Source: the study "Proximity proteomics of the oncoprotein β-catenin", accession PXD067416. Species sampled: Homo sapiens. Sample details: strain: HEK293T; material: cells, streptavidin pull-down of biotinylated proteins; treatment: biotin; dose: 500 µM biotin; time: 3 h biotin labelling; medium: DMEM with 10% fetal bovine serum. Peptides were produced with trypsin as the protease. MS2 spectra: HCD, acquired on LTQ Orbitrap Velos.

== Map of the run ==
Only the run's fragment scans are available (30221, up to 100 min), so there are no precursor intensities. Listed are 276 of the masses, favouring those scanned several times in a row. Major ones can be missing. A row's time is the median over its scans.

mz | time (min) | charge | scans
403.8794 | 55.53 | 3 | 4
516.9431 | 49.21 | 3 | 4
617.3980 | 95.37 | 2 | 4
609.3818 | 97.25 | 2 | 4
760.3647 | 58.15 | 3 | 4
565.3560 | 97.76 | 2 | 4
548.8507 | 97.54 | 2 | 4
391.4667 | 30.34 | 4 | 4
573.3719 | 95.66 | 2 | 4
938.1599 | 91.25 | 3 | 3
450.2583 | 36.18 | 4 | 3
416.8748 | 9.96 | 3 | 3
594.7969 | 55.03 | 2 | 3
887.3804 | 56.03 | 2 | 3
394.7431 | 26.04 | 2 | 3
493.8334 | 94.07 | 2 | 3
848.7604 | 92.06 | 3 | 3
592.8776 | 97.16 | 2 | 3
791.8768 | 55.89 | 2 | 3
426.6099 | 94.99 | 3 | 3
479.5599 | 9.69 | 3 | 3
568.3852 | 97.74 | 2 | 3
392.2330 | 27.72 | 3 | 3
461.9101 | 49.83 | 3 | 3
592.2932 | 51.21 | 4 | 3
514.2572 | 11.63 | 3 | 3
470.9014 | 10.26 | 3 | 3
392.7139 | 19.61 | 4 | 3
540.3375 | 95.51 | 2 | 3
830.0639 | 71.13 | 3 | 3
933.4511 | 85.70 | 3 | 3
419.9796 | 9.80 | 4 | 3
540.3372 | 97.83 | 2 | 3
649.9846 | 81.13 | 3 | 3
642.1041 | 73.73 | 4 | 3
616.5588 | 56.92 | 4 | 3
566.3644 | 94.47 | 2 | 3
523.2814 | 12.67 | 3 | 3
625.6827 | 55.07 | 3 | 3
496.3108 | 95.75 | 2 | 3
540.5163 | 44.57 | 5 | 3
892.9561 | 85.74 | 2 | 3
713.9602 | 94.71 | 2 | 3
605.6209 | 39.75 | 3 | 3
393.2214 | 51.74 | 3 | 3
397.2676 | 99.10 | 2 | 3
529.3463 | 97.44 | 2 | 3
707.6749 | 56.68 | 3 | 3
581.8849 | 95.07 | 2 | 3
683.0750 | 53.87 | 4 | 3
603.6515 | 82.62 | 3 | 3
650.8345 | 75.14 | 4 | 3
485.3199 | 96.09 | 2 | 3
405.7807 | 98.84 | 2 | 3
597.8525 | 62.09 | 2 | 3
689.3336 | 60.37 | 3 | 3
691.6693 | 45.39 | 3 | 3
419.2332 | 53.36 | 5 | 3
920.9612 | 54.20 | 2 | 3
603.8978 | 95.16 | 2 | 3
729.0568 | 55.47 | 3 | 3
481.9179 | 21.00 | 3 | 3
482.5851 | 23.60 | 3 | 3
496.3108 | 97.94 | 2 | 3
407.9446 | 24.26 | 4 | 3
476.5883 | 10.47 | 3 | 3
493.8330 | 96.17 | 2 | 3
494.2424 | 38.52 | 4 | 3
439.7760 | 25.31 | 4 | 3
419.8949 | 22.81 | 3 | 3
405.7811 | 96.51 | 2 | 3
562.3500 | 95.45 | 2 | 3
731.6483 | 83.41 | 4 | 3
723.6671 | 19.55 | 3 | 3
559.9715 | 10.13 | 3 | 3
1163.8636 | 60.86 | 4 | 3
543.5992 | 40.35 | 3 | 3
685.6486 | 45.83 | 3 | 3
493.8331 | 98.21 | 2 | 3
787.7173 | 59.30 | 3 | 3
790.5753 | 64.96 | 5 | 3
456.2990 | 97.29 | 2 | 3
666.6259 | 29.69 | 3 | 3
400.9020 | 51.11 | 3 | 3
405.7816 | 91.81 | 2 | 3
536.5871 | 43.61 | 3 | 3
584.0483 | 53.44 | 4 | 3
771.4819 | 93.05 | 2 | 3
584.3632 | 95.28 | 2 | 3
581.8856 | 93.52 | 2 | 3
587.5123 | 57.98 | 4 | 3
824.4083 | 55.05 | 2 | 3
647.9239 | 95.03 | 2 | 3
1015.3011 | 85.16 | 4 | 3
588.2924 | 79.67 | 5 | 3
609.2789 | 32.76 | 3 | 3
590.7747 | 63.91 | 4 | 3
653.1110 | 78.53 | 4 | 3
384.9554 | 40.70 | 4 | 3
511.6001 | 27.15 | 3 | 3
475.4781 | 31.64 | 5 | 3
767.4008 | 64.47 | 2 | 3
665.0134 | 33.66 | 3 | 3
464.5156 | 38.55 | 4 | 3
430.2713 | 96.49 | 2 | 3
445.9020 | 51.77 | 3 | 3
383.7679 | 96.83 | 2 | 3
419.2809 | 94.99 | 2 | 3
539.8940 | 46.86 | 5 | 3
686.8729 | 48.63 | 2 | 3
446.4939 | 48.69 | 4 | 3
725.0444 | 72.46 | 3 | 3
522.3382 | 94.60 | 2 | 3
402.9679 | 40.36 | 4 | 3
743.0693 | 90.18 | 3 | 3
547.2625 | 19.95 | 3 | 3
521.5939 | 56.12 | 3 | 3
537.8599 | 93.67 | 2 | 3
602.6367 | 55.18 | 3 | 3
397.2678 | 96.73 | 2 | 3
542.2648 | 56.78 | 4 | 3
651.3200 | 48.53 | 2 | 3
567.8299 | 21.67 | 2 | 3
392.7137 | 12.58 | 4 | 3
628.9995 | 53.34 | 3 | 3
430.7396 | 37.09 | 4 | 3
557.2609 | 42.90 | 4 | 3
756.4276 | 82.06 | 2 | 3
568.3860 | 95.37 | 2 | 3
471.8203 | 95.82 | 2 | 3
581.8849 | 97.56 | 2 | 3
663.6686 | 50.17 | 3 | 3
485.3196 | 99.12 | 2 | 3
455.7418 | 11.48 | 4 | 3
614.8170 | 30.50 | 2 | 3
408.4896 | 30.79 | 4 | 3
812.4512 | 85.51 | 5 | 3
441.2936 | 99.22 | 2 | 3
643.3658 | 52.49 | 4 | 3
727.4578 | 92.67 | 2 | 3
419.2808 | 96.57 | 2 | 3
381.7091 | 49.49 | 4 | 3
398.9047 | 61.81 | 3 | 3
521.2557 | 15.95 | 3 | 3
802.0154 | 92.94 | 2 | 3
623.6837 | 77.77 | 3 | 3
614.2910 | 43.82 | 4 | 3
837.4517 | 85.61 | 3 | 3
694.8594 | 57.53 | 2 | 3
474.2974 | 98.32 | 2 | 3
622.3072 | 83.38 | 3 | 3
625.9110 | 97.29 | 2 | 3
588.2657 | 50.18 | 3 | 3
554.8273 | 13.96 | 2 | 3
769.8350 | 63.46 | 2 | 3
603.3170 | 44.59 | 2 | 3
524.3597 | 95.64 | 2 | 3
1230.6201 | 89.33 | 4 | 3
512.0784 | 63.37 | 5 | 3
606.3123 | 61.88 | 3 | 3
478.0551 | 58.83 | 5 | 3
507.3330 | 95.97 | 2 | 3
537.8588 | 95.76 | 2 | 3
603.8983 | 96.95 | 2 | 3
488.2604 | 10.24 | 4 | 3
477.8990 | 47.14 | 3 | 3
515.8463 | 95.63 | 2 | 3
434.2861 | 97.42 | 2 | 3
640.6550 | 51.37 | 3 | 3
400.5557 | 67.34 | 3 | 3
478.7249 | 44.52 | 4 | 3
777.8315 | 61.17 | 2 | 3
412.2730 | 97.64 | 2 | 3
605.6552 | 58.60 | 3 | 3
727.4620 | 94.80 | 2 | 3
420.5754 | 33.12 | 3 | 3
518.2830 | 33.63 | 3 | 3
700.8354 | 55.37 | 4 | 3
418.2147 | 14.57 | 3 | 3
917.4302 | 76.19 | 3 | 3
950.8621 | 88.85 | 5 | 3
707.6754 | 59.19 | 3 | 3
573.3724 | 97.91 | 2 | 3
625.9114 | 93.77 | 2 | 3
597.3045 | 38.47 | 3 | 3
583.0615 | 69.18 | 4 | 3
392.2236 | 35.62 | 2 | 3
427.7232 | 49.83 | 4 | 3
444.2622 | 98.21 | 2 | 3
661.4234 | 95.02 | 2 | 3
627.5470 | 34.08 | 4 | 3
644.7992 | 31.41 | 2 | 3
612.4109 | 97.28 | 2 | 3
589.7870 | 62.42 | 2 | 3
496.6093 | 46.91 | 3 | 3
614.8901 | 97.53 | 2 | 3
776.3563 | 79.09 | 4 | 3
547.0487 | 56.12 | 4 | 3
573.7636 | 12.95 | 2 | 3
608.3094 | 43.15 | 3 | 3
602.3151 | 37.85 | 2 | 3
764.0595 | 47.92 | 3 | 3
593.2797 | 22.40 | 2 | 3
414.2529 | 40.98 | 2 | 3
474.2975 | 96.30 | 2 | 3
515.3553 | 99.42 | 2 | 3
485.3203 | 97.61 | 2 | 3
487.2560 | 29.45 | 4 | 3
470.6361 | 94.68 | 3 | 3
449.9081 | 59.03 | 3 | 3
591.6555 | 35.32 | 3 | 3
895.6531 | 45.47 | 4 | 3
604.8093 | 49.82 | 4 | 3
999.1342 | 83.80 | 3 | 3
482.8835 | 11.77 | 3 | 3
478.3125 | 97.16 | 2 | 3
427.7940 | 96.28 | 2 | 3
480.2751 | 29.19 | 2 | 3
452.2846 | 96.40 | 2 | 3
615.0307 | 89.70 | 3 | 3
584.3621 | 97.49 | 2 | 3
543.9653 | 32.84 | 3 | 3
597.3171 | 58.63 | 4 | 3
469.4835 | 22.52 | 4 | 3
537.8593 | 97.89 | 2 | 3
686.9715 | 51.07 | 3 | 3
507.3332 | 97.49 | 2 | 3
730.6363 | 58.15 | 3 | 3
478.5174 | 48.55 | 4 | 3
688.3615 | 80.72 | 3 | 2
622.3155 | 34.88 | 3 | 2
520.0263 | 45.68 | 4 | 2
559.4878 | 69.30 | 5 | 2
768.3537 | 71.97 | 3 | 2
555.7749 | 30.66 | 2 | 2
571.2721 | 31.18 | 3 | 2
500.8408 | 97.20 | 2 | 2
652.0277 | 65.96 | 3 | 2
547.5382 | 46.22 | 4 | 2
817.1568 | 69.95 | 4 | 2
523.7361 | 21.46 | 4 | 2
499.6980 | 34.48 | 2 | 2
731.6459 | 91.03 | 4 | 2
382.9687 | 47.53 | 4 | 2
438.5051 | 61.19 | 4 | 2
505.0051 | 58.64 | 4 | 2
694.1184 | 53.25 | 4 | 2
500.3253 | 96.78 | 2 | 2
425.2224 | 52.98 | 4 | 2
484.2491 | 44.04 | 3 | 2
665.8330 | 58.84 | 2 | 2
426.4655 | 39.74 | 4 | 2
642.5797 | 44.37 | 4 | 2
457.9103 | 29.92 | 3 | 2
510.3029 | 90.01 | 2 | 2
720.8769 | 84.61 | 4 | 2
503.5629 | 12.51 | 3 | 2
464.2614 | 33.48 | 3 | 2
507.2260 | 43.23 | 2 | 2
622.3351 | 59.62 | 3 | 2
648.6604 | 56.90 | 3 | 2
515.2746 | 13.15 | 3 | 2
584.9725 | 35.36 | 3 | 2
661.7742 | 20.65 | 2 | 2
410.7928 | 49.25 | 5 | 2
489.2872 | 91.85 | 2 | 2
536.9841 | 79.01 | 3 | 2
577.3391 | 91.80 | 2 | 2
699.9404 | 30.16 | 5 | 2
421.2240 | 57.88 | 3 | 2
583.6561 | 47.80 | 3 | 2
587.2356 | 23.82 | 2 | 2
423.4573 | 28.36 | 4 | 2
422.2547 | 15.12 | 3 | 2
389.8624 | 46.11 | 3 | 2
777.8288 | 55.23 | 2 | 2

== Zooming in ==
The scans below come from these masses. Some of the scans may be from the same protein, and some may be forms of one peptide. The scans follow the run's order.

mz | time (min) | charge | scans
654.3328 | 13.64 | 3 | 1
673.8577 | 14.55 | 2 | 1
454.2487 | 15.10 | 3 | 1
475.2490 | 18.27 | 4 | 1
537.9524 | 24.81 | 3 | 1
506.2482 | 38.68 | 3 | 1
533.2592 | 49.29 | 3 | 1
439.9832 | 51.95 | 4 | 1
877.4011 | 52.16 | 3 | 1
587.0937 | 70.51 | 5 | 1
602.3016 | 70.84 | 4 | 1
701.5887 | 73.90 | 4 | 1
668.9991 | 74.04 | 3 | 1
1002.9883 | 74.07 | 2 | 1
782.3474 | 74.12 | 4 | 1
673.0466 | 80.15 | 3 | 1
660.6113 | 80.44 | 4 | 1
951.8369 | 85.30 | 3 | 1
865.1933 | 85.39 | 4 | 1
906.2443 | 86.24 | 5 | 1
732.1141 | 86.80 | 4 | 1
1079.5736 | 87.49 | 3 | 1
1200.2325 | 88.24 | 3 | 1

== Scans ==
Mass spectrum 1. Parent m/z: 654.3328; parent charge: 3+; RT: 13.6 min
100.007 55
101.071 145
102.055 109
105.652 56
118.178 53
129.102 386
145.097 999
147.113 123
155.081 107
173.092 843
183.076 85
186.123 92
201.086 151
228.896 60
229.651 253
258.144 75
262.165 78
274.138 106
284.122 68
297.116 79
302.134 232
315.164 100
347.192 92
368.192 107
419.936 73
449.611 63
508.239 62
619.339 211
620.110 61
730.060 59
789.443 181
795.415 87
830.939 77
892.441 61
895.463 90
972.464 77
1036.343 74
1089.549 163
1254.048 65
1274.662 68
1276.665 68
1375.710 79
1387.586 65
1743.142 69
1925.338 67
Best hit: TAEAGGVTGKGQDGIGSKAEK
Probability: 90%
Source protein: Poly [ADP-ribose] polymerase 1 (PARP1, P09874)
Ion assignments: {"imm(Q)": 101.071, "imm(E)": 102.055, "y1-H2O+": 129.102, "a2+": 145.097, "y1+": 147.113, "b2-H2O+": 155.081, "b2+": 173.092, "int AE-H2O": 183.076, "int GK": 186.123, "int AE": 201.086, "y2-H2O+": 258.144, "a3+": 274.138, "b3-H2O+": 284.122, "b3+": 302.134, "int GGVT": 315.164, "y3+": 347.192, "y6+": 619.339, "y8+": 789.443, "y11+": 1089.549, "y13+": 1274.662, "y14+": 1375.710}

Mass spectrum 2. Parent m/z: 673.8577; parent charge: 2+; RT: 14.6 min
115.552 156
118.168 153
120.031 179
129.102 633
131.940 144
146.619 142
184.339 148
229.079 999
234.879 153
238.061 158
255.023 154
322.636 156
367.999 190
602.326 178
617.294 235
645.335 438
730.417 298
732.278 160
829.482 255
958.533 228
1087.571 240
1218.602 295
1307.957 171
Best hit: KMEEVKEANIR
Probability: 99%
Source protein: Poly [ADP-ribose] polymerase 1 (PARP1, P09874)
Ion assignments: {"y5+": 602.326, "b5+": 617.294, "y6+": 730.417, "y7+": 829.482, "y8+": 958.533, "y9+": 1087.571, "y10+": 1218.602}

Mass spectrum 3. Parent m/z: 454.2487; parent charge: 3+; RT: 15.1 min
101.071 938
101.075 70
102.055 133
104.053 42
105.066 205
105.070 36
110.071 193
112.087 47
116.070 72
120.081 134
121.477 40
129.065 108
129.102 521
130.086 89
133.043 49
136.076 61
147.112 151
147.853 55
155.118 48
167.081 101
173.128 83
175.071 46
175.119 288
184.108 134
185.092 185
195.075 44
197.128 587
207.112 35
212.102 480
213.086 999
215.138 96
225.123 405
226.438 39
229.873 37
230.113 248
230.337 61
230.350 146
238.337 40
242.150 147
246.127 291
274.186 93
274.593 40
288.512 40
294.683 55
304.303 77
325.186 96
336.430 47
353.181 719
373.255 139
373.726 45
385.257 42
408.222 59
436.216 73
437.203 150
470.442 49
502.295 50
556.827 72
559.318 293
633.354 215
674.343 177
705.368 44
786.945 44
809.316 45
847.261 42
Best hit: PSRKFADGEVVR
Probability: 90%
Source protein: Delta(14)-sterol reductase LBR (LBR, Q14739)
Ion assignments: {"imm(E)": 102.055, "imm(R-NH3)": 112.087, "imm(F)": 120.081, "b2-H2O+": 167.081, "y1+": 175.119, "b2+": 185.092, "y2+": 274.186, "y3+": 373.255, "y4+": 502.295, "y5+": 559.318, "y6+": 674.343}

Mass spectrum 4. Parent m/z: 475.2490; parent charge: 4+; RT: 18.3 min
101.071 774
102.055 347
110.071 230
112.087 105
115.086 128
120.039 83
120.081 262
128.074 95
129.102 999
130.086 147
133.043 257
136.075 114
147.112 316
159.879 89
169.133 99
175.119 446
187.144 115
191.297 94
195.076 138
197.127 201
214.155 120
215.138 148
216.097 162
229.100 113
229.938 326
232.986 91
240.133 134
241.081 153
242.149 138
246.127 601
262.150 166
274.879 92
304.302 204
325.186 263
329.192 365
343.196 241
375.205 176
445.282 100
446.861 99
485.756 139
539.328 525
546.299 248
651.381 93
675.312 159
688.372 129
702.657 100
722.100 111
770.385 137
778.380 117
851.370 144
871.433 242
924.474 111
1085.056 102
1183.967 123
Best hit: LTQIQESQVTSHNKER
Probability: 90%
Source protein: RNA polymerase-associated protein RTF1 homolog (RTF1, Q92541)
Ion assignments: {"imm(Q)": 101.071, "imm(E)": 102.055, "imm(H)": 110.071, "imm(R-NH3)": 112.087, "y1+": 175.119, "a2+": 187.144, "b2-H2O+": 197.127, "b2+": 215.138, "b3-H2O+": 325.186, "b3+": 343.196, "y8++": 485.756, "y4+": 546.299, "y6+": 770.385, "y7+": 871.433}

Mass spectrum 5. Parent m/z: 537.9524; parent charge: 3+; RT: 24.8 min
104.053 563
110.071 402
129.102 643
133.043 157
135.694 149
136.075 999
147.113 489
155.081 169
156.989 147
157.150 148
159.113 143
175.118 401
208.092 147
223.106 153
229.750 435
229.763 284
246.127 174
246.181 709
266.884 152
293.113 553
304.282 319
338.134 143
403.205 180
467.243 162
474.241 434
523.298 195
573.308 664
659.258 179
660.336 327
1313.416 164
Best hit: SGKHIGVC[Carbamidomethyl]ISVANNR
Probability: 90%
Source protein: Heterogeneous nuclear ribonucleoprotein Q (SYNCRIP, O60506)
Ion assignments: {"imm(H)": 110.071, "imm(C(cam))": 133.043, "y1+": 175.118, "y3+": 403.205, "y4+": 474.241, "b5+": 523.298, "y5+": 573.308, "y6+": 660.336}

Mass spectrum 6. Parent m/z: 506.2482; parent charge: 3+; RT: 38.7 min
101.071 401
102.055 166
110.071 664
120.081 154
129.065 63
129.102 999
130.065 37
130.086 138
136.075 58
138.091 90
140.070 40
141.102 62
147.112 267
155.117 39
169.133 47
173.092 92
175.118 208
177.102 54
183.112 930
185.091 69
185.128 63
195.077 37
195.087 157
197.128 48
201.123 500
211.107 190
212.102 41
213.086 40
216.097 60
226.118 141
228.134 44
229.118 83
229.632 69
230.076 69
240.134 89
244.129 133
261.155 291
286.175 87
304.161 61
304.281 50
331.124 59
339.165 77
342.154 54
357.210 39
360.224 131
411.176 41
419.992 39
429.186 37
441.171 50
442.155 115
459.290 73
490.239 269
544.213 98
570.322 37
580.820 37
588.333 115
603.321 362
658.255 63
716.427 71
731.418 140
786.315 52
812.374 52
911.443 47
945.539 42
Best hit: HGFSDNQKLWER
Probability: 99%
Source protein: PEST proteolytic signal-containing nuclear protein (PCNP, Q8WW12)
Ion assignments: {"imm(Q)": 101.071, "imm(E)": 102.055, "imm(H)": 110.071, "imm(F)": 120.081, "y1+": 175.118, "b2+": 195.087, "y2+": 304.161, "b3+": 342.154, "y5-H2O++": 357.210, "b4-H2O+": 411.176, "b4+": 429.186, "y3+": 490.239, "b5+": 544.213, "y4+": 603.321, "b6+": 658.255, "y5+": 731.418, "b7+": 786.315}
Probable second peptide in the scan: EVQTNDLKEVVNK (3+), giving y1+ 147.112, b2+ 229.118, y2+ 261.155, y3+ 360.224, y4+ 459.290, y5+ 588.333, y6+ 716.427

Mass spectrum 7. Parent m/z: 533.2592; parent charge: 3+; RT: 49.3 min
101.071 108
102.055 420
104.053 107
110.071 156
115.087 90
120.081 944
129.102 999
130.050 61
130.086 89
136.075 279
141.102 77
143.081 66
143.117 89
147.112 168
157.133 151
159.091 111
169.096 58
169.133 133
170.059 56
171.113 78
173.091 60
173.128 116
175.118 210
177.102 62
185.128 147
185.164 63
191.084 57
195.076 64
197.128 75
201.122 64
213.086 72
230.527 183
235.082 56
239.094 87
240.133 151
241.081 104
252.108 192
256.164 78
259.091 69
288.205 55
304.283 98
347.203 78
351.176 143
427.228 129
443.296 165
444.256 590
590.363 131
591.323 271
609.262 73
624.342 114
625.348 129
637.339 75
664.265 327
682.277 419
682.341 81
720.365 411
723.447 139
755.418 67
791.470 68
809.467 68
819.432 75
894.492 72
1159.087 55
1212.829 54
Best hit: NHVDESPVEFPATR
Probability: 99%
Source protein: DNA (cytosine-5)-methyltransferase 3B (DNMT3B, Q9UBC3)
Ion assignments: {"imm(E)": 102.055, "imm(H)": 110.071, "imm(F)": 120.081, "y1+": 175.118, "b2-NH3+": 235.082, "b2+": 252.108, "y3+": 347.203, "b3+": 351.176, "y4-NH3+": 427.228, "y4+": 444.256, "y5+": 591.323, "b6-H2O+": 664.265, "b6+": 682.277, "y6+": 720.365, "y7+": 819.432}

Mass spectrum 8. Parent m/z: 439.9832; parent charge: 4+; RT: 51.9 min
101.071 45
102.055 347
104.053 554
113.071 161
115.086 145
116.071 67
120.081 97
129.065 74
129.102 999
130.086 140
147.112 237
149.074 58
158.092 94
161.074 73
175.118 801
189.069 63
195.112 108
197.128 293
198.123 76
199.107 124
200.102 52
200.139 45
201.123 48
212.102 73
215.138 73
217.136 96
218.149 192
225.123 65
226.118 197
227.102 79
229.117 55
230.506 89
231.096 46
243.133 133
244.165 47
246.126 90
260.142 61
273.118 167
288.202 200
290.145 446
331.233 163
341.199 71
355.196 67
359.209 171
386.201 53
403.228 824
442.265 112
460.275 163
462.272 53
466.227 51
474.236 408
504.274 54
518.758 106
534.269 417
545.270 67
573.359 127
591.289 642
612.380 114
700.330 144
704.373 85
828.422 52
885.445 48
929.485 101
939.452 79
Best hit: KMVDPEKPQLGMIDR
Probability: 99%
Source protein: Poly [ADP-ribose] polymerase 1 (PARP1, P09874)
Ion assignments: {"imm(Q)": 101.071, "imm(E)": 102.055, "imm(M)": 104.053, "y1-NH3+": 158.092, "int GM-CO": 161.074, "y1+": 175.118, "int GM": 189.069, "int PQ-CO": 198.123, "int PE-CO": 199.107, "int ID-CO": 201.123, "int PQ": 226.118, "int PE": 227.102, "int ID": 229.117, "b2+": 260.142, "y2-NH3+": 273.118, "y2+": 290.145, "b3-H2O+": 341.199, "int PEK": 355.196, "b3+": 359.209, "y3-NH3+": 386.201, "y3+": 403.228, "b4+": 474.236, "b9-NH3++": 518.758, "y4+": 534.269, "y5+": 591.289, "b6+": 700.330, "y6+": 704.373, "b7+": 828.422, "y8+": 929.485}

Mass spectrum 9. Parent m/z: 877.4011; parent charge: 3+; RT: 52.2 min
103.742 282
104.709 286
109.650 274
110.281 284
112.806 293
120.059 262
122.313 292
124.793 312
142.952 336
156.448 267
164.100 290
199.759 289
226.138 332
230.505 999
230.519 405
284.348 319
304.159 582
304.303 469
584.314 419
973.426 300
Best hit: not identified

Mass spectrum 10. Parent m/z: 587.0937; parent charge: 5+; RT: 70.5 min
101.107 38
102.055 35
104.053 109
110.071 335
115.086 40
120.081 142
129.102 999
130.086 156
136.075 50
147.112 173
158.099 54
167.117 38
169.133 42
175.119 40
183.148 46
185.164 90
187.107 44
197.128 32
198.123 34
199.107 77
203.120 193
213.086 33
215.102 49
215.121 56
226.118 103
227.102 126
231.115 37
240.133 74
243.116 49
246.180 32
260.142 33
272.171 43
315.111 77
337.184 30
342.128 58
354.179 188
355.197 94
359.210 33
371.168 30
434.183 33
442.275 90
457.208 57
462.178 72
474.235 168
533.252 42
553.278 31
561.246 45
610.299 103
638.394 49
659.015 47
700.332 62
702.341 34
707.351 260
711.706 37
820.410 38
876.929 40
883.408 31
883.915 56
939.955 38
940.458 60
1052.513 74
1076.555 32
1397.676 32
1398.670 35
Against scan 8, this peptide measures about 1174.53 Da heavier. The peaks in common include that scan's b2+, b3+, b4+ and b6+.
Best hit: KMVDPEKPQLGMIDRWYHPGC[Carbamidomethyl]FVK
Probability: 99%
Source protein: Poly [ADP-ribose] polymerase 1 (PARP1, P09874)
Ion assignments: {"a1+": 101.107, "imm(E)": 102.055, "imm(M)": 104.053, "imm(H)": 110.071, "imm(F)": 120.081, "y1-H2O+": 129.102, "y1-NH3+": 130.086, "imm(Y)": 136.075, "y1+": 147.112, "int VD-CO": 187.107, "y3++": 197.128, "int PQ-CO": 198.123, "int PE-CO": 199.107, "int MV-CO": 203.120, "int DP": 213.086, "int VD": 215.102, "int PQ": 226.118, "int PE": 227.102, "int MV": 231.115, "b2-NH3+": 243.116, "y2+": 246.180, "b2+": 260.142, "int PGC[Carbamidomethyl]": 315.111, "int PEK-H2O": 337.184, "int DPE": 342.128, "y6++": 354.179, "int PEK": 355.197, "b3+": 359.210, "b4-NH3+": 457.208, "int PGC[Carbamidomethyl]F": 462.178, "b4+": 474.235, "y4+": 553.278, "int PGC[Carbamidomethyl]FV": 561.246, "y5+": 610.299, "b6+": 700.332, "y6+": 707.351, "y14++": 883.408, "y14++ iso1": 883.915, "y15++": 939.955, "y15++ iso1": 940.458, "y17++": 1052.513}

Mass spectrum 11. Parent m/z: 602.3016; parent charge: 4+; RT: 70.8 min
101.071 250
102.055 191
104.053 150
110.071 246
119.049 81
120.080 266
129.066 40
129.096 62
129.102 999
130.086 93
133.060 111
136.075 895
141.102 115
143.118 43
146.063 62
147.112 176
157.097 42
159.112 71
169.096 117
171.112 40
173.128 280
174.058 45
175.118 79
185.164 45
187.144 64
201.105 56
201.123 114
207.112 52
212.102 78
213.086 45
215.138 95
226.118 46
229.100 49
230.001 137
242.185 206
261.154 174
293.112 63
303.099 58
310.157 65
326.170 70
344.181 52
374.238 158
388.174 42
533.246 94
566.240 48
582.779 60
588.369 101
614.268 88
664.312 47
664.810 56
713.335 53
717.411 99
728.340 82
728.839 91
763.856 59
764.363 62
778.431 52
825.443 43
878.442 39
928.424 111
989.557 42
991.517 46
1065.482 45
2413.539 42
Best hit: C[Carbamidomethyl]RAPEVSQHVYQAYETILKN
Probability: 99%
Source protein: AP-1 complex subunit beta-1 (AP1B1, Q10567)
Ion assignments: {"imm(Q)": 101.071, "imm(E)": 102.055, "imm(H)": 110.071, "y1+": 133.060, "imm(Y)": 136.075, "y2+": 261.154, "int PEV": 326.170, "int ETI": 344.181, "y3+": 374.238, "b3+": 388.174, "b9++": 533.246, "b10++": 582.779, "y5+": 588.369, "b5+": 614.268, "b11++": 664.312, "b11++ iso1": 664.810, "b6+": 713.335, "y6+": 717.411, "b12++": 728.340, "b12++ iso1": 728.839, "b13++": 763.856, "b13++ iso1": 764.363, "b8+": 928.424, "b9+": 1065.482}

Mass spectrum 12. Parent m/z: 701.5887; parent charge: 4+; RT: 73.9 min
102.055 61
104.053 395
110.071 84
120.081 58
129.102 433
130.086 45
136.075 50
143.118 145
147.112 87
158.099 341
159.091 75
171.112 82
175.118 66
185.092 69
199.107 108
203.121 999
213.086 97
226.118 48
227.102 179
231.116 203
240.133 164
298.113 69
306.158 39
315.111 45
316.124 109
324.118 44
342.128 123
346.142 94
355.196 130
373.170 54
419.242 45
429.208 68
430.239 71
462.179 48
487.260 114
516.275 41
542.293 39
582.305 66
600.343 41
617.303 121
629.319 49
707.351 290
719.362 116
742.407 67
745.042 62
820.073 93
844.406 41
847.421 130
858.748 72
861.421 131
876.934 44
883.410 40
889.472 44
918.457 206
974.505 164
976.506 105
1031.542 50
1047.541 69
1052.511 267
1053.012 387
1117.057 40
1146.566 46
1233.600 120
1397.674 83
Against scan 10, the neutral mass is about 128.11 Da lighter. The peaks in common include scan 10's y1+, y6+, y14++ and y17++.
Best hit: MVDPEKPQLGMIDRWYHPGC[Carbamidomethyl]FVK
Probability: 90%
Source protein: Poly [ADP-ribose] polymerase 1 (PARP1, P09874)
Ion assignments: {"imm(E)": 102.055, "imm(M)": 104.053, "imm(H)": 110.071, "imm(F)": 120.081, "y1-H2O+": 129.102, "y1-NH3+": 130.086, "imm(Y)": 136.075, "y1+": 147.112, "imm(W)": 159.091, "a2+": 203.121, "b2+": 231.116, "int PGC[Carbamidomethyl]": 315.111, "int DPE-H2O": 324.118, "int DPE": 342.128, "b3+": 346.142, "int PEK": 355.196, "int PGC[Carbamidomethyl]F": 462.179, "y6+": 707.351, "y20+++": 820.073, "y7+": 844.406, "y14++": 883.410, "y17++": 1052.511, "y17++ iso1": 1053.012}

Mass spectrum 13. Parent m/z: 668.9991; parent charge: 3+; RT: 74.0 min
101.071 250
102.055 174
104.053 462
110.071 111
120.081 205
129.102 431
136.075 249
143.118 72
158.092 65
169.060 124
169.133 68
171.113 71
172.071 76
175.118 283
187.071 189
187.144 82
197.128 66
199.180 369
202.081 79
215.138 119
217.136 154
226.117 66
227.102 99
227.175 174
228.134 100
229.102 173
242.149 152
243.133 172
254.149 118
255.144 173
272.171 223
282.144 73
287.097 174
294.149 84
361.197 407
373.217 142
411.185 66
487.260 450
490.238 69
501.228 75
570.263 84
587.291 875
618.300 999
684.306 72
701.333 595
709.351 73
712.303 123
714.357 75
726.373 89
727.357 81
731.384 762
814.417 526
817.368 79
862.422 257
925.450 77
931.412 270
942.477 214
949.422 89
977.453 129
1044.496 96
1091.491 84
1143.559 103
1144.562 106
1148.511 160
Best hit: LLSNSQTLGNDMLMNTPR
Probability: 99%
Source protein: TIMELESS-interacting protein (TIPIN, Q9BVW5)
Ion assignments: {"imm(Q)": 101.071, "imm(M)": 104.053, "y1-NH3+": 158.092, "y1+": 175.118, "a2+": 199.180, "b2+": 227.175, "y2-NH3+": 255.144, "y2+": 272.171, "int GND": 287.097, "y3+": 373.217, "y4+": 487.260, "y5+": 618.300, "y6-NH3+": 714.357, "b7-H2O+": 726.373, "b7-NH3+": 727.357, "y6+": 731.384, "y7+": 862.422, "y8+": 977.453, "y9+": 1091.491, "b11+": 1143.559, "b11+ iso1": 1144.562, "y10+": 1148.511}
Probable second peptide in the scan: EGLEDKYNLQLNPEWR (3+), giving b2+ 187.071, y2+ 361.197, y3+ 490.238, y4+ 587.291, y5+ 701.333, y6+ 814.417, y7+ 942.477, b8+ 949.422

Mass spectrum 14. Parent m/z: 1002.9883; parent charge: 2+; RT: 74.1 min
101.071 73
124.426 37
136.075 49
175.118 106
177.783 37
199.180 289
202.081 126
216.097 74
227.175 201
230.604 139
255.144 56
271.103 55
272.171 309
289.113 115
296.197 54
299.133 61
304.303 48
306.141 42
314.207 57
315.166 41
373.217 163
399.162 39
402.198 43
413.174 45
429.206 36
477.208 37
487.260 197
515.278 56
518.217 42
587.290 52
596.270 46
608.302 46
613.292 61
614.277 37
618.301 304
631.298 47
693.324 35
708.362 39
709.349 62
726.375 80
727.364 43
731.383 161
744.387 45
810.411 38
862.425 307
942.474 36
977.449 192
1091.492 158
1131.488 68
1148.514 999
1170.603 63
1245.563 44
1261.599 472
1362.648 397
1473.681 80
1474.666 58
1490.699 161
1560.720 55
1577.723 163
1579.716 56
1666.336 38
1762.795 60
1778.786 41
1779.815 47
Same neutral mass as scan 13, in a different charge state and at about the same time. Recurring here: that scan's y3+, y4+, y5+, y6+, y7+, y8+, y9+ and y10+.
Best hit: LLSNSQTLGNDMLMNTPR
Probability: 90%
Source protein: TIMELESS-interacting protein (TIPIN, Q9BVW5)
Ion assignments: {"imm(Q)": 101.071, "y1+": 175.118, "a2+": 199.180, "int SN": 202.081, "int SQ": 216.097, "b2+": 227.175, "y2-NH3+": 255.144, "int SNS-H2O": 271.103, "y2+": 272.171, "int SNS": 289.113, "b3-H2O+": 296.197, "b3+": 314.207, "int LSN": 315.166, "y3+": 373.217, "int LSNS": 402.198, "y4+": 487.260, "b5+": 515.278, "y5+": 618.301, "y11++": 631.298, "b7-H2O+": 726.375, "b7-NH3+": 727.364, "y6+": 731.383, "b7+": 744.387, "y7+": 862.425, "y8+": 977.449, "y9+": 1091.492, "y10-NH3+": 1131.488, "y10+": 1148.514, "y11+": 1261.599, "y12+": 1362.648, "y13-NH3+": 1473.681, "y13+": 1490.699, "y14-NH3+": 1560.720, "y14+": 1577.723}

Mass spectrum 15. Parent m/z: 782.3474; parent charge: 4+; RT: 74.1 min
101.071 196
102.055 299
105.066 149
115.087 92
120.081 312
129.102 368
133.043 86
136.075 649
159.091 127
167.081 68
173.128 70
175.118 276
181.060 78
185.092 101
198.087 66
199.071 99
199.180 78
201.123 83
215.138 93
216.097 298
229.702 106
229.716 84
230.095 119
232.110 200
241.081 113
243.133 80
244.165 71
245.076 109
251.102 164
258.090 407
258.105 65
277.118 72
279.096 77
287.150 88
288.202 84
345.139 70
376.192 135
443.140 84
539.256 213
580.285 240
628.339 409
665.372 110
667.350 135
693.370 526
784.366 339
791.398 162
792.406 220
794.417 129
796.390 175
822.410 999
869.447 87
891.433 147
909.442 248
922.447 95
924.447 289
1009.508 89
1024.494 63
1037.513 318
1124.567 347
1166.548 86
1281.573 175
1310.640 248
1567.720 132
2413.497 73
Best hit: FREFLESQEDYDPC[Carbamidomethyl]WSLQEKYNSR
Probability: 90%
Source protein: ADP-ribosylation factor GTPase-activating protein 1 (ARFGAP1, Q8N6T3)
Ion assignments: {"imm(Q)": 101.071, "imm(E)": 102.055, "imm(F)": 120.081, "imm(C(cam))": 133.043, "imm(Y)": 136.075, "imm(W)": 159.091, "int SL-CO": 173.128, "y1+": 175.118, "int SQ-H2O": 198.087, "int SL": 201.123, "int LE-CO": 215.138, "int SQ": 216.097, "int PC[Carbamidomethyl]-CO": 230.095, "int LE": 243.133, "int ED": 245.076, "int DY-CO": 251.102, "int PC[Carbamidomethyl]": 258.090, "int QE": 258.105, "int EF": 277.118, "int DY": 279.096, "b2-NH3+": 287.150, "int ESQ": 345.139, "y3+": 376.192, "y4+": 539.256, "b4+": 580.285, "a5+": 665.372, "y5+": 667.350, "b5+": 693.370, "y12++": 784.366, "a6+": 794.417, "y6+": 796.390, "b6+": 822.410, "b7-H2O+": 891.433, "b7+": 909.442, "y7+": 924.447, "a8+": 1009.508, "b8+": 1037.513, "y9+": 1124.567, "b9+": 1166.548, "b10+": 1281.573, "y10+": 1310.640, "y12+": 1567.720}

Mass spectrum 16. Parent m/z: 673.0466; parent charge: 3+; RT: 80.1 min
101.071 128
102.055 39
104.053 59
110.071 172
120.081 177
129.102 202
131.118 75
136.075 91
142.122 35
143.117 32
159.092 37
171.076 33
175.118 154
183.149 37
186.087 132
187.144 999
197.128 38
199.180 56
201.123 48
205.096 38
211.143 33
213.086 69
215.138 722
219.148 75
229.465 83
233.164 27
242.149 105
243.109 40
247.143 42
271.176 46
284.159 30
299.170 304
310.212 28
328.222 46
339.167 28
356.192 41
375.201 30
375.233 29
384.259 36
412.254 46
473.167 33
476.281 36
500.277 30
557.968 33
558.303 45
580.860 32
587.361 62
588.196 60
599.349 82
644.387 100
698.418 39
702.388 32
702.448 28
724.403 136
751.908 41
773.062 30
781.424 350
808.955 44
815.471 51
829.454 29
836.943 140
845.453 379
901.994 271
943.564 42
Best hit: TLIQNC[Carbamidomethyl]GASTIRLLTSLR
Probability: 99%
Source protein: T-complex protein 1 subunit gamma (CCT3, P49368)
Ion assignments: {"imm(Q)": 101.071, "y1+": 175.118, "a2+": 187.144, "b2-H2O+": 197.128, "int SL": 201.123, "b2+": 215.138, "int IQ": 242.149, "int QN": 243.109, "y2-NH3+": 271.176, "b3-H2O+": 310.212, "b3+": 328.222, "int IQN": 356.192, "y3+": 375.233, "y4+": 476.281, "y12++": 644.387, "y6+": 702.448, "y13++": 724.403, "y14++": 781.424, "y15-NH3++": 836.943, "y15++": 845.453, "y16++": 901.994}
Probable second peptide in the scan: ITSAPDMEDILTESEIKLDGVRQK (4+), giving y5+ 587.361, y6+ 702.388, y7+ 815.471, y8+ 943.564

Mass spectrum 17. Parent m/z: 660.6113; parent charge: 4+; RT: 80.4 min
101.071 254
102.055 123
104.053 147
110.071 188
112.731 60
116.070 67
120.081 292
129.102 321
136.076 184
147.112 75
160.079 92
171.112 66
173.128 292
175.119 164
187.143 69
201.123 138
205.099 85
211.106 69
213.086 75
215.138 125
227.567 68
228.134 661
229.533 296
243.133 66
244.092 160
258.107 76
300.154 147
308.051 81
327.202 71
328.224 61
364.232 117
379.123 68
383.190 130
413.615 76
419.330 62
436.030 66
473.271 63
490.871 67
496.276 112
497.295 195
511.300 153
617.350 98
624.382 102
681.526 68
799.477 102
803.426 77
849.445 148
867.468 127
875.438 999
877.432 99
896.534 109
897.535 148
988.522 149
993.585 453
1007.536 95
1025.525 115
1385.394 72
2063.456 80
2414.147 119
Best hit: ILHFLQDASIGELTLIPQC[Carbamidomethyl]SQKK
Probability: 90%
Source protein: SWI/SNF-related matrix-associated actin-dependent regulator of chromatin subfamily A containing DEAD/H box 1 (SMARCAD1, Q9H4L7)
Ion assignments: {"imm(Q)": 101.071, "imm(E)": 102.055, "imm(H)": 110.071, "imm(F)": 120.081, "y1-H2O+": 129.102, "y1+": 147.112, "int IGE": 300.154, "int LTL": 328.224, "b3+": 364.232, "y4-NH3+": 473.271, "b4+": 511.300, "b5+": 624.382, "b7+": 867.468, "y7+": 875.438, "y8+": 988.522}

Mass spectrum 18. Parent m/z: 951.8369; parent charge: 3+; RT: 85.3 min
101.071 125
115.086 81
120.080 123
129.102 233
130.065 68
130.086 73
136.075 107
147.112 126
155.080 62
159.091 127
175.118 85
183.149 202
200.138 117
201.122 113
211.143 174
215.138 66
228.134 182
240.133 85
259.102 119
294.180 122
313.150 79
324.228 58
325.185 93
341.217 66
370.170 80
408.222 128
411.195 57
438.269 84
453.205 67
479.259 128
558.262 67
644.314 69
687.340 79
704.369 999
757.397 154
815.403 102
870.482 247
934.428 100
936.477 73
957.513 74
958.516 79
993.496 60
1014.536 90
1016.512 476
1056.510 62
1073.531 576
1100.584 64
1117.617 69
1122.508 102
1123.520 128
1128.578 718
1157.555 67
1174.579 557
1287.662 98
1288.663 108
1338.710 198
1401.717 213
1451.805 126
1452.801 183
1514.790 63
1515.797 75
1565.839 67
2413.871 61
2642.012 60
Best hit: IRMENILSGNPLLNLTGPSQPQANFK via the M+1 peak
Probability: 90%
Source protein: Spliceosome-associated protein CWC15 homolog (CWC15, Q9P013)
Ion assignments: {"imm(Q)": 101.071, "imm(F)": 120.080, "y1-H2O+": 129.102, "y1-NH3+": 130.086, "y1+": 147.112, "int GP": 155.080, "int PL-CO": 183.149, "int NI-CO": 200.138, "b3++": 201.122, "int PL": 211.143, "int LT": 215.138, "int NI": 228.134, "y4++": 240.133, "int SGN": 259.102, "y2+": 294.180, "int PSQ": 313.150, "int PLL": 324.228, "int NPL": 325.185, "int NIL": 341.217, "int GPSQ": 370.170, "y3+": 408.222, "int PQAN": 411.195, "int NPLL": 438.269, "y4+": 479.259, "int PQANF": 558.262, "b5+": 644.314, "y6-NH3+": 687.340, "y6+": 704.369, "b6+": 757.397, "y7-NH3+": 815.403, "b7+": 870.482, "b8+": 957.513, "b18-H2O++": 958.516, "b9+": 1014.536, "y9+": 1016.512, "y10-NH3+": 1056.510, "y10+": 1073.531, "a10+": 1100.584, "b10+": 1128.578, "y11-NH3+": 1157.555, "y11+": 1174.579, "y12+": 1287.662, "y12+ iso1": 1288.663, "b12+": 1338.710, "y13+": 1401.717, "b13+": 1451.805, "b13+ iso1": 1452.801, "y14+": 1514.790, "y14+ iso1": 1515.797, "b14+": 1565.839}

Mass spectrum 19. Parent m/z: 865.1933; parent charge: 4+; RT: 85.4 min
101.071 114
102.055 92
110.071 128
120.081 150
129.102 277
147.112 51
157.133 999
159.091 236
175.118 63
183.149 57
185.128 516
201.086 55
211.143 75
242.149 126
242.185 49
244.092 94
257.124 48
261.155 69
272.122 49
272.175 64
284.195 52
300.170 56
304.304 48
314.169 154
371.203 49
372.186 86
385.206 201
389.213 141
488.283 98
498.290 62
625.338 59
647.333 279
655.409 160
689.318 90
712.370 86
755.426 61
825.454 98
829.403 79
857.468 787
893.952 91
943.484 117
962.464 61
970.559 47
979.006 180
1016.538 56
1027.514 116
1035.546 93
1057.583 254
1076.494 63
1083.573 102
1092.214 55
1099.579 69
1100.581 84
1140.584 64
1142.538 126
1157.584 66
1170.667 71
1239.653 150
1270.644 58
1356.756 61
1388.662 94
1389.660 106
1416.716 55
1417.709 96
Best hit: AIEALKEFNEDGALAVLQQFKDSDLSHVQNK
Probability: 99%
Source protein: Heterogeneous nuclear ribonucleoprotein Q (SYNCRIP, O60506)
Ion assignments: {"imm(Q)": 101.071, "imm(E)": 102.055, "imm(H)": 110.071, "imm(F)": 120.081, "y1-H2O+": 129.102, "y1+": 147.112, "a2+": 157.133, "b2+": 185.128, "int EA": 201.086, "int LK": 242.185, "int NE": 244.092, "int QQ": 257.124, "y2+": 261.155, "int LAV": 284.195, "b3+": 314.169, "y3-H2O+": 371.203, "y3-NH3+": 372.186, "b4+": 385.206, "y3+": 389.213, "y4+": 488.283, "b5+": 498.290, "y5+": 625.338, "y6+": 712.370, "b7+": 755.426, "y7+": 825.454, "y15++": 893.952, "y16++": 943.484, "y17++": 979.006, "b9+": 1016.538, "y9+": 1027.514, "y18++": 1035.546, "y20++": 1099.579, "y10+": 1142.538, "y11+": 1270.644, "b13+": 1388.662, "b13+ iso1": 1389.660, "y12+": 1417.709}
Probable second peptide in the scan: LQKDLENEGLVWISLPLPSTSQK (3+), giving b2+ 242.149, y6+ 647.333, y8+ 857.468, y9+ 970.559, y10+ 1057.583, b10+ 1140.584, y11+ 1170.667, b11+ 1239.653

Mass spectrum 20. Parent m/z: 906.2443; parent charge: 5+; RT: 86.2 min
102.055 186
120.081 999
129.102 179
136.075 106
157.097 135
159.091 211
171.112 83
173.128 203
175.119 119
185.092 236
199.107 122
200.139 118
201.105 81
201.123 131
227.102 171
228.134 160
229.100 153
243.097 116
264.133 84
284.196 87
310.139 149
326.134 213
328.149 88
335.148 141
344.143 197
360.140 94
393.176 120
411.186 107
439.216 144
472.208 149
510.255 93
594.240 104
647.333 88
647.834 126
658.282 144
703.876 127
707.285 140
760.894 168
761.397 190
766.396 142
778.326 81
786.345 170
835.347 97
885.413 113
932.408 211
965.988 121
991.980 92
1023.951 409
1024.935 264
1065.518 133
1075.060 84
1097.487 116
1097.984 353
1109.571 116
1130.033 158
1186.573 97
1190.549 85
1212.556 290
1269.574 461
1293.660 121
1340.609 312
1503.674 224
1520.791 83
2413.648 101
Best hit: MKQHAAVLEEGVLNPETTVVAIFPSPMMYAGPTEVQWHC[Carbamidomethyl]R via the M+3 peak
Probability: 90%
Source protein: Bifunctional 3'-phosphoadenosine 5'-phosphosulfate synthase 1 (PAPSS1, O43252)
Ion assignments: {"imm(E)": 102.055, "imm(F)": 120.081, "int GV-CO": 129.102, "imm(Y)": 136.075, "int GV": 157.097, "imm(W)": 159.091, "int AV": 171.112, "int TV-CO": 173.128, "y1+": 175.119, "int PS": 185.092, "int PT": 199.107, "int LN-CO": 200.139, "int PM-CO": 201.105, "int TV": 201.123, "int PE": 227.102, "int LN": 228.134, "int PM": 229.100, "int AVL": 284.196, "int PET-H2O": 310.139, "int PET": 328.149, "y2+": 335.148, "int PMM": 360.140, "y3+": 472.208, "int PMMYA": 594.240, "b12++": 647.333, "b12++ iso1": 647.834, "y4+": 658.282, "b13++": 703.876, "int PSPMMY": 707.285, "b14++": 760.894, "b14++ iso1": 761.397, "b7+": 766.396, "y5+": 786.345, "y6+": 885.413, "b18-H2O++": 965.988, "y17++": 1023.951, "y18++": 1097.487, "y18++ iso1": 1097.984, "b21++": 1109.571, "y9+": 1212.556, "y10+": 1269.574, "b12+": 1293.660, "y11+": 1340.609, "y12+": 1503.674, "b14+": 1520.791}

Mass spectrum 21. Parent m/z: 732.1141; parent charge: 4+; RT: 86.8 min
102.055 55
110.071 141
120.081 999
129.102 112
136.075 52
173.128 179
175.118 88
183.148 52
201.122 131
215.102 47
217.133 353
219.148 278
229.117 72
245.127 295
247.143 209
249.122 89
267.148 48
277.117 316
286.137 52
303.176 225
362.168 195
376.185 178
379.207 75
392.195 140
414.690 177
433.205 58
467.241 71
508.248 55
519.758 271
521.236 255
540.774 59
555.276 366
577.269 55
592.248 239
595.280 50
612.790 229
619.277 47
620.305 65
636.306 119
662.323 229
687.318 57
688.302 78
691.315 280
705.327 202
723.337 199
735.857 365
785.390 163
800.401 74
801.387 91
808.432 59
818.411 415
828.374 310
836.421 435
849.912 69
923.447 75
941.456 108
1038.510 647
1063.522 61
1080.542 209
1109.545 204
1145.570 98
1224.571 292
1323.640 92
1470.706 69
Best hit: QIHEGASLPFFEVFVDAPLHVC[Carbamidomethyl]EQR
Probability: 99%
Source protein: Bifunctional 3'-phosphoadenosine 5'-phosphosulfate synthase 1 (PAPSS1, O43252)
Ion assignments: {"imm(E)": 102.055, "imm(H)": 110.071, "imm(F)": 120.081, "int SL-CO": 173.128, "y1+": 175.118, "int SL": 201.122, "int VD": 215.102, "int PF-CO": 217.133, "int VF-CO": 219.148, "int EV": 229.117, "int PF": 245.127, "int VF": 247.143, "int FE-CO": 249.122, "int FE": 277.117, "int VDA": 286.137, "y2+": 303.176, "b7++": 362.168, "int FEV": 376.185, "b3+": 379.207, "int PFF": 392.195, "y6++": 414.690, "int FVDA": 433.205, "b9++": 467.241, "b4+": 508.248, "y8++": 519.758, "int PFFE": 521.236, "b10++": 540.774, "y9++": 555.276, "y4+": 592.248, "y10++": 612.790, "b6-NH3+": 619.277, "int PFFEV": 620.305, "b6+": 636.306, "y11++": 662.323, "y5+": 691.315, "b7-H2O+": 705.327, "b7+": 723.337, "y12++": 735.857, "y13++": 785.390, "a8+": 808.432, "b8-H2O+": 818.411, "y6+": 828.374, "b8+": 836.421, "y14++": 849.912, "y15++": 923.447, "y7+": 941.456, "y8+": 1038.510, "b10-NH3+": 1063.522, "b10+": 1080.542, "y9+": 1109.545, "y19++": 1145.570, "y10+": 1224.571, "y11+": 1323.640, "y12+": 1470.706}

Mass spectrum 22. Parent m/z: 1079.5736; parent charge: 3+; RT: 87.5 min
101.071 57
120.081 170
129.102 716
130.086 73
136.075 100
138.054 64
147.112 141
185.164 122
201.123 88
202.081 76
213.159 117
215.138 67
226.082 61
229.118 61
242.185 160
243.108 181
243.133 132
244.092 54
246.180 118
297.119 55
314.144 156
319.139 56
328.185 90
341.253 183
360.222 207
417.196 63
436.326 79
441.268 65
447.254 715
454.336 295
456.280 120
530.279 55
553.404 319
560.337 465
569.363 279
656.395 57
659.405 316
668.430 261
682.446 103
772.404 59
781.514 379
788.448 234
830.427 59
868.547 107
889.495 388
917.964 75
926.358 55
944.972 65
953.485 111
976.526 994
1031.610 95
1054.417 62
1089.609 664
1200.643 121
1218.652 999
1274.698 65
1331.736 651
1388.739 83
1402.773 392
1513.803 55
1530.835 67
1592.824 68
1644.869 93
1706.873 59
Best hit: VLKLVDISYGGENGFNQAIELSTEVLSNVK
Probability: 99%
Source protein: Eukaryotic peptide chain release factor subunit 1 (ETF1, P62495)
Ion assignments: {"imm(Q)": 101.071, "imm(F)": 120.081, "y1-H2O+": 129.102, "y1-NH3+": 130.086, "imm(Y)": 136.075, "y1+": 147.112, "a2+": 185.164, "int IS": 201.123, "int SN": 202.081, "b2+": 213.159, "int IE-CO": 215.138, "int EN-H2O": 226.082, "int DI": 229.118, "int LK": 242.185, "int NQ": 243.108, "int IE": 243.133, "int EN": 244.092, "y2+": 246.180, "int NQA": 314.144, "int NGF": 319.139, "int LVD": 328.185, "b3+": 341.253, "y3+": 360.222, "int STEV": 417.196, "b4-H2O+": 436.326, "int LVDI": 441.268, "y4+": 447.254, "b4+": 454.336, "int KLVD": 456.280, "b5+": 553.404, "y5+": 560.337, "y6+": 659.405, "b6+": 668.430, "b7+": 781.514, "y7+": 788.448, "b8+": 868.547, "y8+": 889.495, "b17++": 917.964, "b18-NH3++": 944.972, "b18++": 953.485, "y9+": 976.526, "b9+": 1031.610, "y10+": 1089.609, "y11-H2O+": 1200.643, "y11+": 1218.652, "b12+": 1274.698, "y12+": 1331.736, "b13+": 1388.739, "y13+": 1402.773, "y14-NH3+": 1513.803, "y14+": 1530.835, "b15+": 1592.824, "y15+": 1644.869, "b16+": 1706.873}

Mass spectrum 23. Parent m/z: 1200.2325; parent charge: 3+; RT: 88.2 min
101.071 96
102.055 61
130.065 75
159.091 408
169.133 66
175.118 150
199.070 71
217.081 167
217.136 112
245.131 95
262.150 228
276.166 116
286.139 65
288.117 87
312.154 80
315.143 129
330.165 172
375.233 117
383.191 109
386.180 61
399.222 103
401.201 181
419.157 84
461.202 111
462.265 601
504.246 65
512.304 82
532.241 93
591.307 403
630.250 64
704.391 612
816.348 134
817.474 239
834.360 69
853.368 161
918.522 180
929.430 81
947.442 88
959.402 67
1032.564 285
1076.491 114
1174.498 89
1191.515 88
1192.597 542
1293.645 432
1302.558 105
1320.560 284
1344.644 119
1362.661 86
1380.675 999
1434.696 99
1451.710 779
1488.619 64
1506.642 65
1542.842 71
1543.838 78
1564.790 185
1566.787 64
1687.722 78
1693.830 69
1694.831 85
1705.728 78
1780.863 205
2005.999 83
Best hit: IMSEAGSGTLEDEWQAISEIASTC[Carbamidomethyl]NTILESLSR
Probability: 99%
Source protein: Signal-induced proliferation-associated protein 1 (SIPA1, Q96FS4)
Ion assignments: {"imm(Q)": 101.071, "imm(E)": 102.055, "imm(W)": 159.091, "y1+": 175.118, "int SE-H2O": 199.070, "int SE": 217.081, "a2+": 217.136, "b2+": 245.131, "y2+": 262.150, "int SEA": 288.117, "int ISE-H2O": 312.154, "int WQ": 315.143, "int ISE": 330.165, "y3+": 375.233, "int WQA": 386.180, "int GTLE": 401.201, "int MSEA": 419.157, "b4+": 461.202, "y4+": 462.265, "a5+": 504.246, "b5+": 532.241, "y5+": 591.307, "y6+": 704.391, "b9-H2O+": 816.348, "y7+": 817.474, "b9+": 834.360, "y8+": 918.522, "b10-H2O+": 929.430, "b10+": 947.442, "y9+": 1032.564, "b11+": 1076.491, "b12+": 1191.515, "y10+": 1192.597, "y11+": 1293.645, "b13-H2O+": 1302.558, "b13+": 1320.560, "y12-H2O+": 1362.661, "y12+": 1380.675, "y13-NH3+": 1434.696, "y13+": 1451.710, "b14-H2O+": 1488.619, "b14+": 1506.642, "y14+": 1564.790, "b16-H2O+": 1687.722, "y15+": 1693.830, "y15+ iso1": 1694.831, "b16+": 1705.728, "y16+": 1780.863}

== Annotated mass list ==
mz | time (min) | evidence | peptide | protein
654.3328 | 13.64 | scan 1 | TAEAGGVTGKGQDGIGSKAEK | PARP1
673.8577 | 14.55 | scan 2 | KMEEVKEANIR | PARP1
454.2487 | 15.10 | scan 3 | PSRKFADGEVVR | LBR
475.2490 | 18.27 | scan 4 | LTQIQESQVTSHNKER | RTF1
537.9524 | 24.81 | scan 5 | SGKHIGVC[Carbamidomethyl]ISVANNR | SYNCRIP
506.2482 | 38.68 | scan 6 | HGFSDNQKLWER | PCNP
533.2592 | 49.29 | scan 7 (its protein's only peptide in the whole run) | NHVDESPVEFPATR | DNMT3B (rests on one peptide)
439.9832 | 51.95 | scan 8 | KMVDPEKPQLGMIDR | PARP1
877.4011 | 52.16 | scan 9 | no label | -
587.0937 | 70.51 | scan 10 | KMVDPEKPQLGMIDRWYHPGC[Carbamidomethyl]FVK | PARP1
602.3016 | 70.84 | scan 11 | C[Carbamidomethyl]RAPEVSQHVYQAYETILKN | AP1B1
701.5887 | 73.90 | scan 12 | MVDPEKPQLGMIDRWYHPGC[Carbamidomethyl]FVK | PARP1
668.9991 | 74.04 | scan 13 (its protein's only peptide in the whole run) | LLSNSQTLGNDMLMNTPR | TIPIN (rests on one peptide)
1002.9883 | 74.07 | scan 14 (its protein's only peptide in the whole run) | LLSNSQTLGNDMLMNTPR | TIPIN (rests on one peptide)
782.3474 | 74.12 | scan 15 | FREFLESQEDYDPC[Carbamidomethyl]WSLQEKYNSR | ARFGAP1
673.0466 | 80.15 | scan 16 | TLIQNC[Carbamidomethyl]GASTIRLLTSLR | CCT3
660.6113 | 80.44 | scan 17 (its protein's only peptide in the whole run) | ILHFLQDASIGELTLIPQC[Carbamidomethyl]SQKK | SMARCAD1 (rests on one peptide)
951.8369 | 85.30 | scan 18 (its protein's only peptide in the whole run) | IRMENILSGNPLLNLTGPSQPQANFK via the M+1 peak | CWC15 (rests on one peptide)
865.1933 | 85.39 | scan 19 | AIEALKEFNEDGALAVLQQFKDSDLSHVQNK | SYNCRIP
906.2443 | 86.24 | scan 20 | MKQHAAVLEEGVLNPETTVVAIFPSPMMYAGPTEVQWHC[Carbamidomethyl]R via the M+3 peak | PAPSS1
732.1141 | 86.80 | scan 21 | QIHEGASLPFFEVFVDAPLHVC[Carbamidomethyl]EQR | PAPSS1
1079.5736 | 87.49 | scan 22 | VLKLVDISYGGENGFNQAIELSTEVLSNVK | ETF1
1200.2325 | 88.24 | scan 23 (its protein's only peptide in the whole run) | IMSEAGSGTLEDEWQAISEIASTC[Carbamidomethyl]NTILESLSR | SIPA1 (rests on one peptide)

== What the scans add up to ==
- Scans 1, 2, 8, 10 and 12: 5 peptides of Poly [ADP-ribose] polymerase 1 (PARP1, P09874). These scans cover residues 88-108, 142-165 and 442-452 of its 1014 residues.
- Scans 5 and 19: 2 peptides of Heterogeneous nuclear ribonucleoprotein Q (SYNCRIP, O60506). These scans cover residues 61-91 and 230-244 of its 623 residues.
- Scans 20 and 21: 2 peptides of Bifunctional 3'-phosphoadenosine 5'-phosphosulfate synthase 1 (PAPSS1, O43252). These scans cover residues 144-168 and 469-508 of its 624 residues.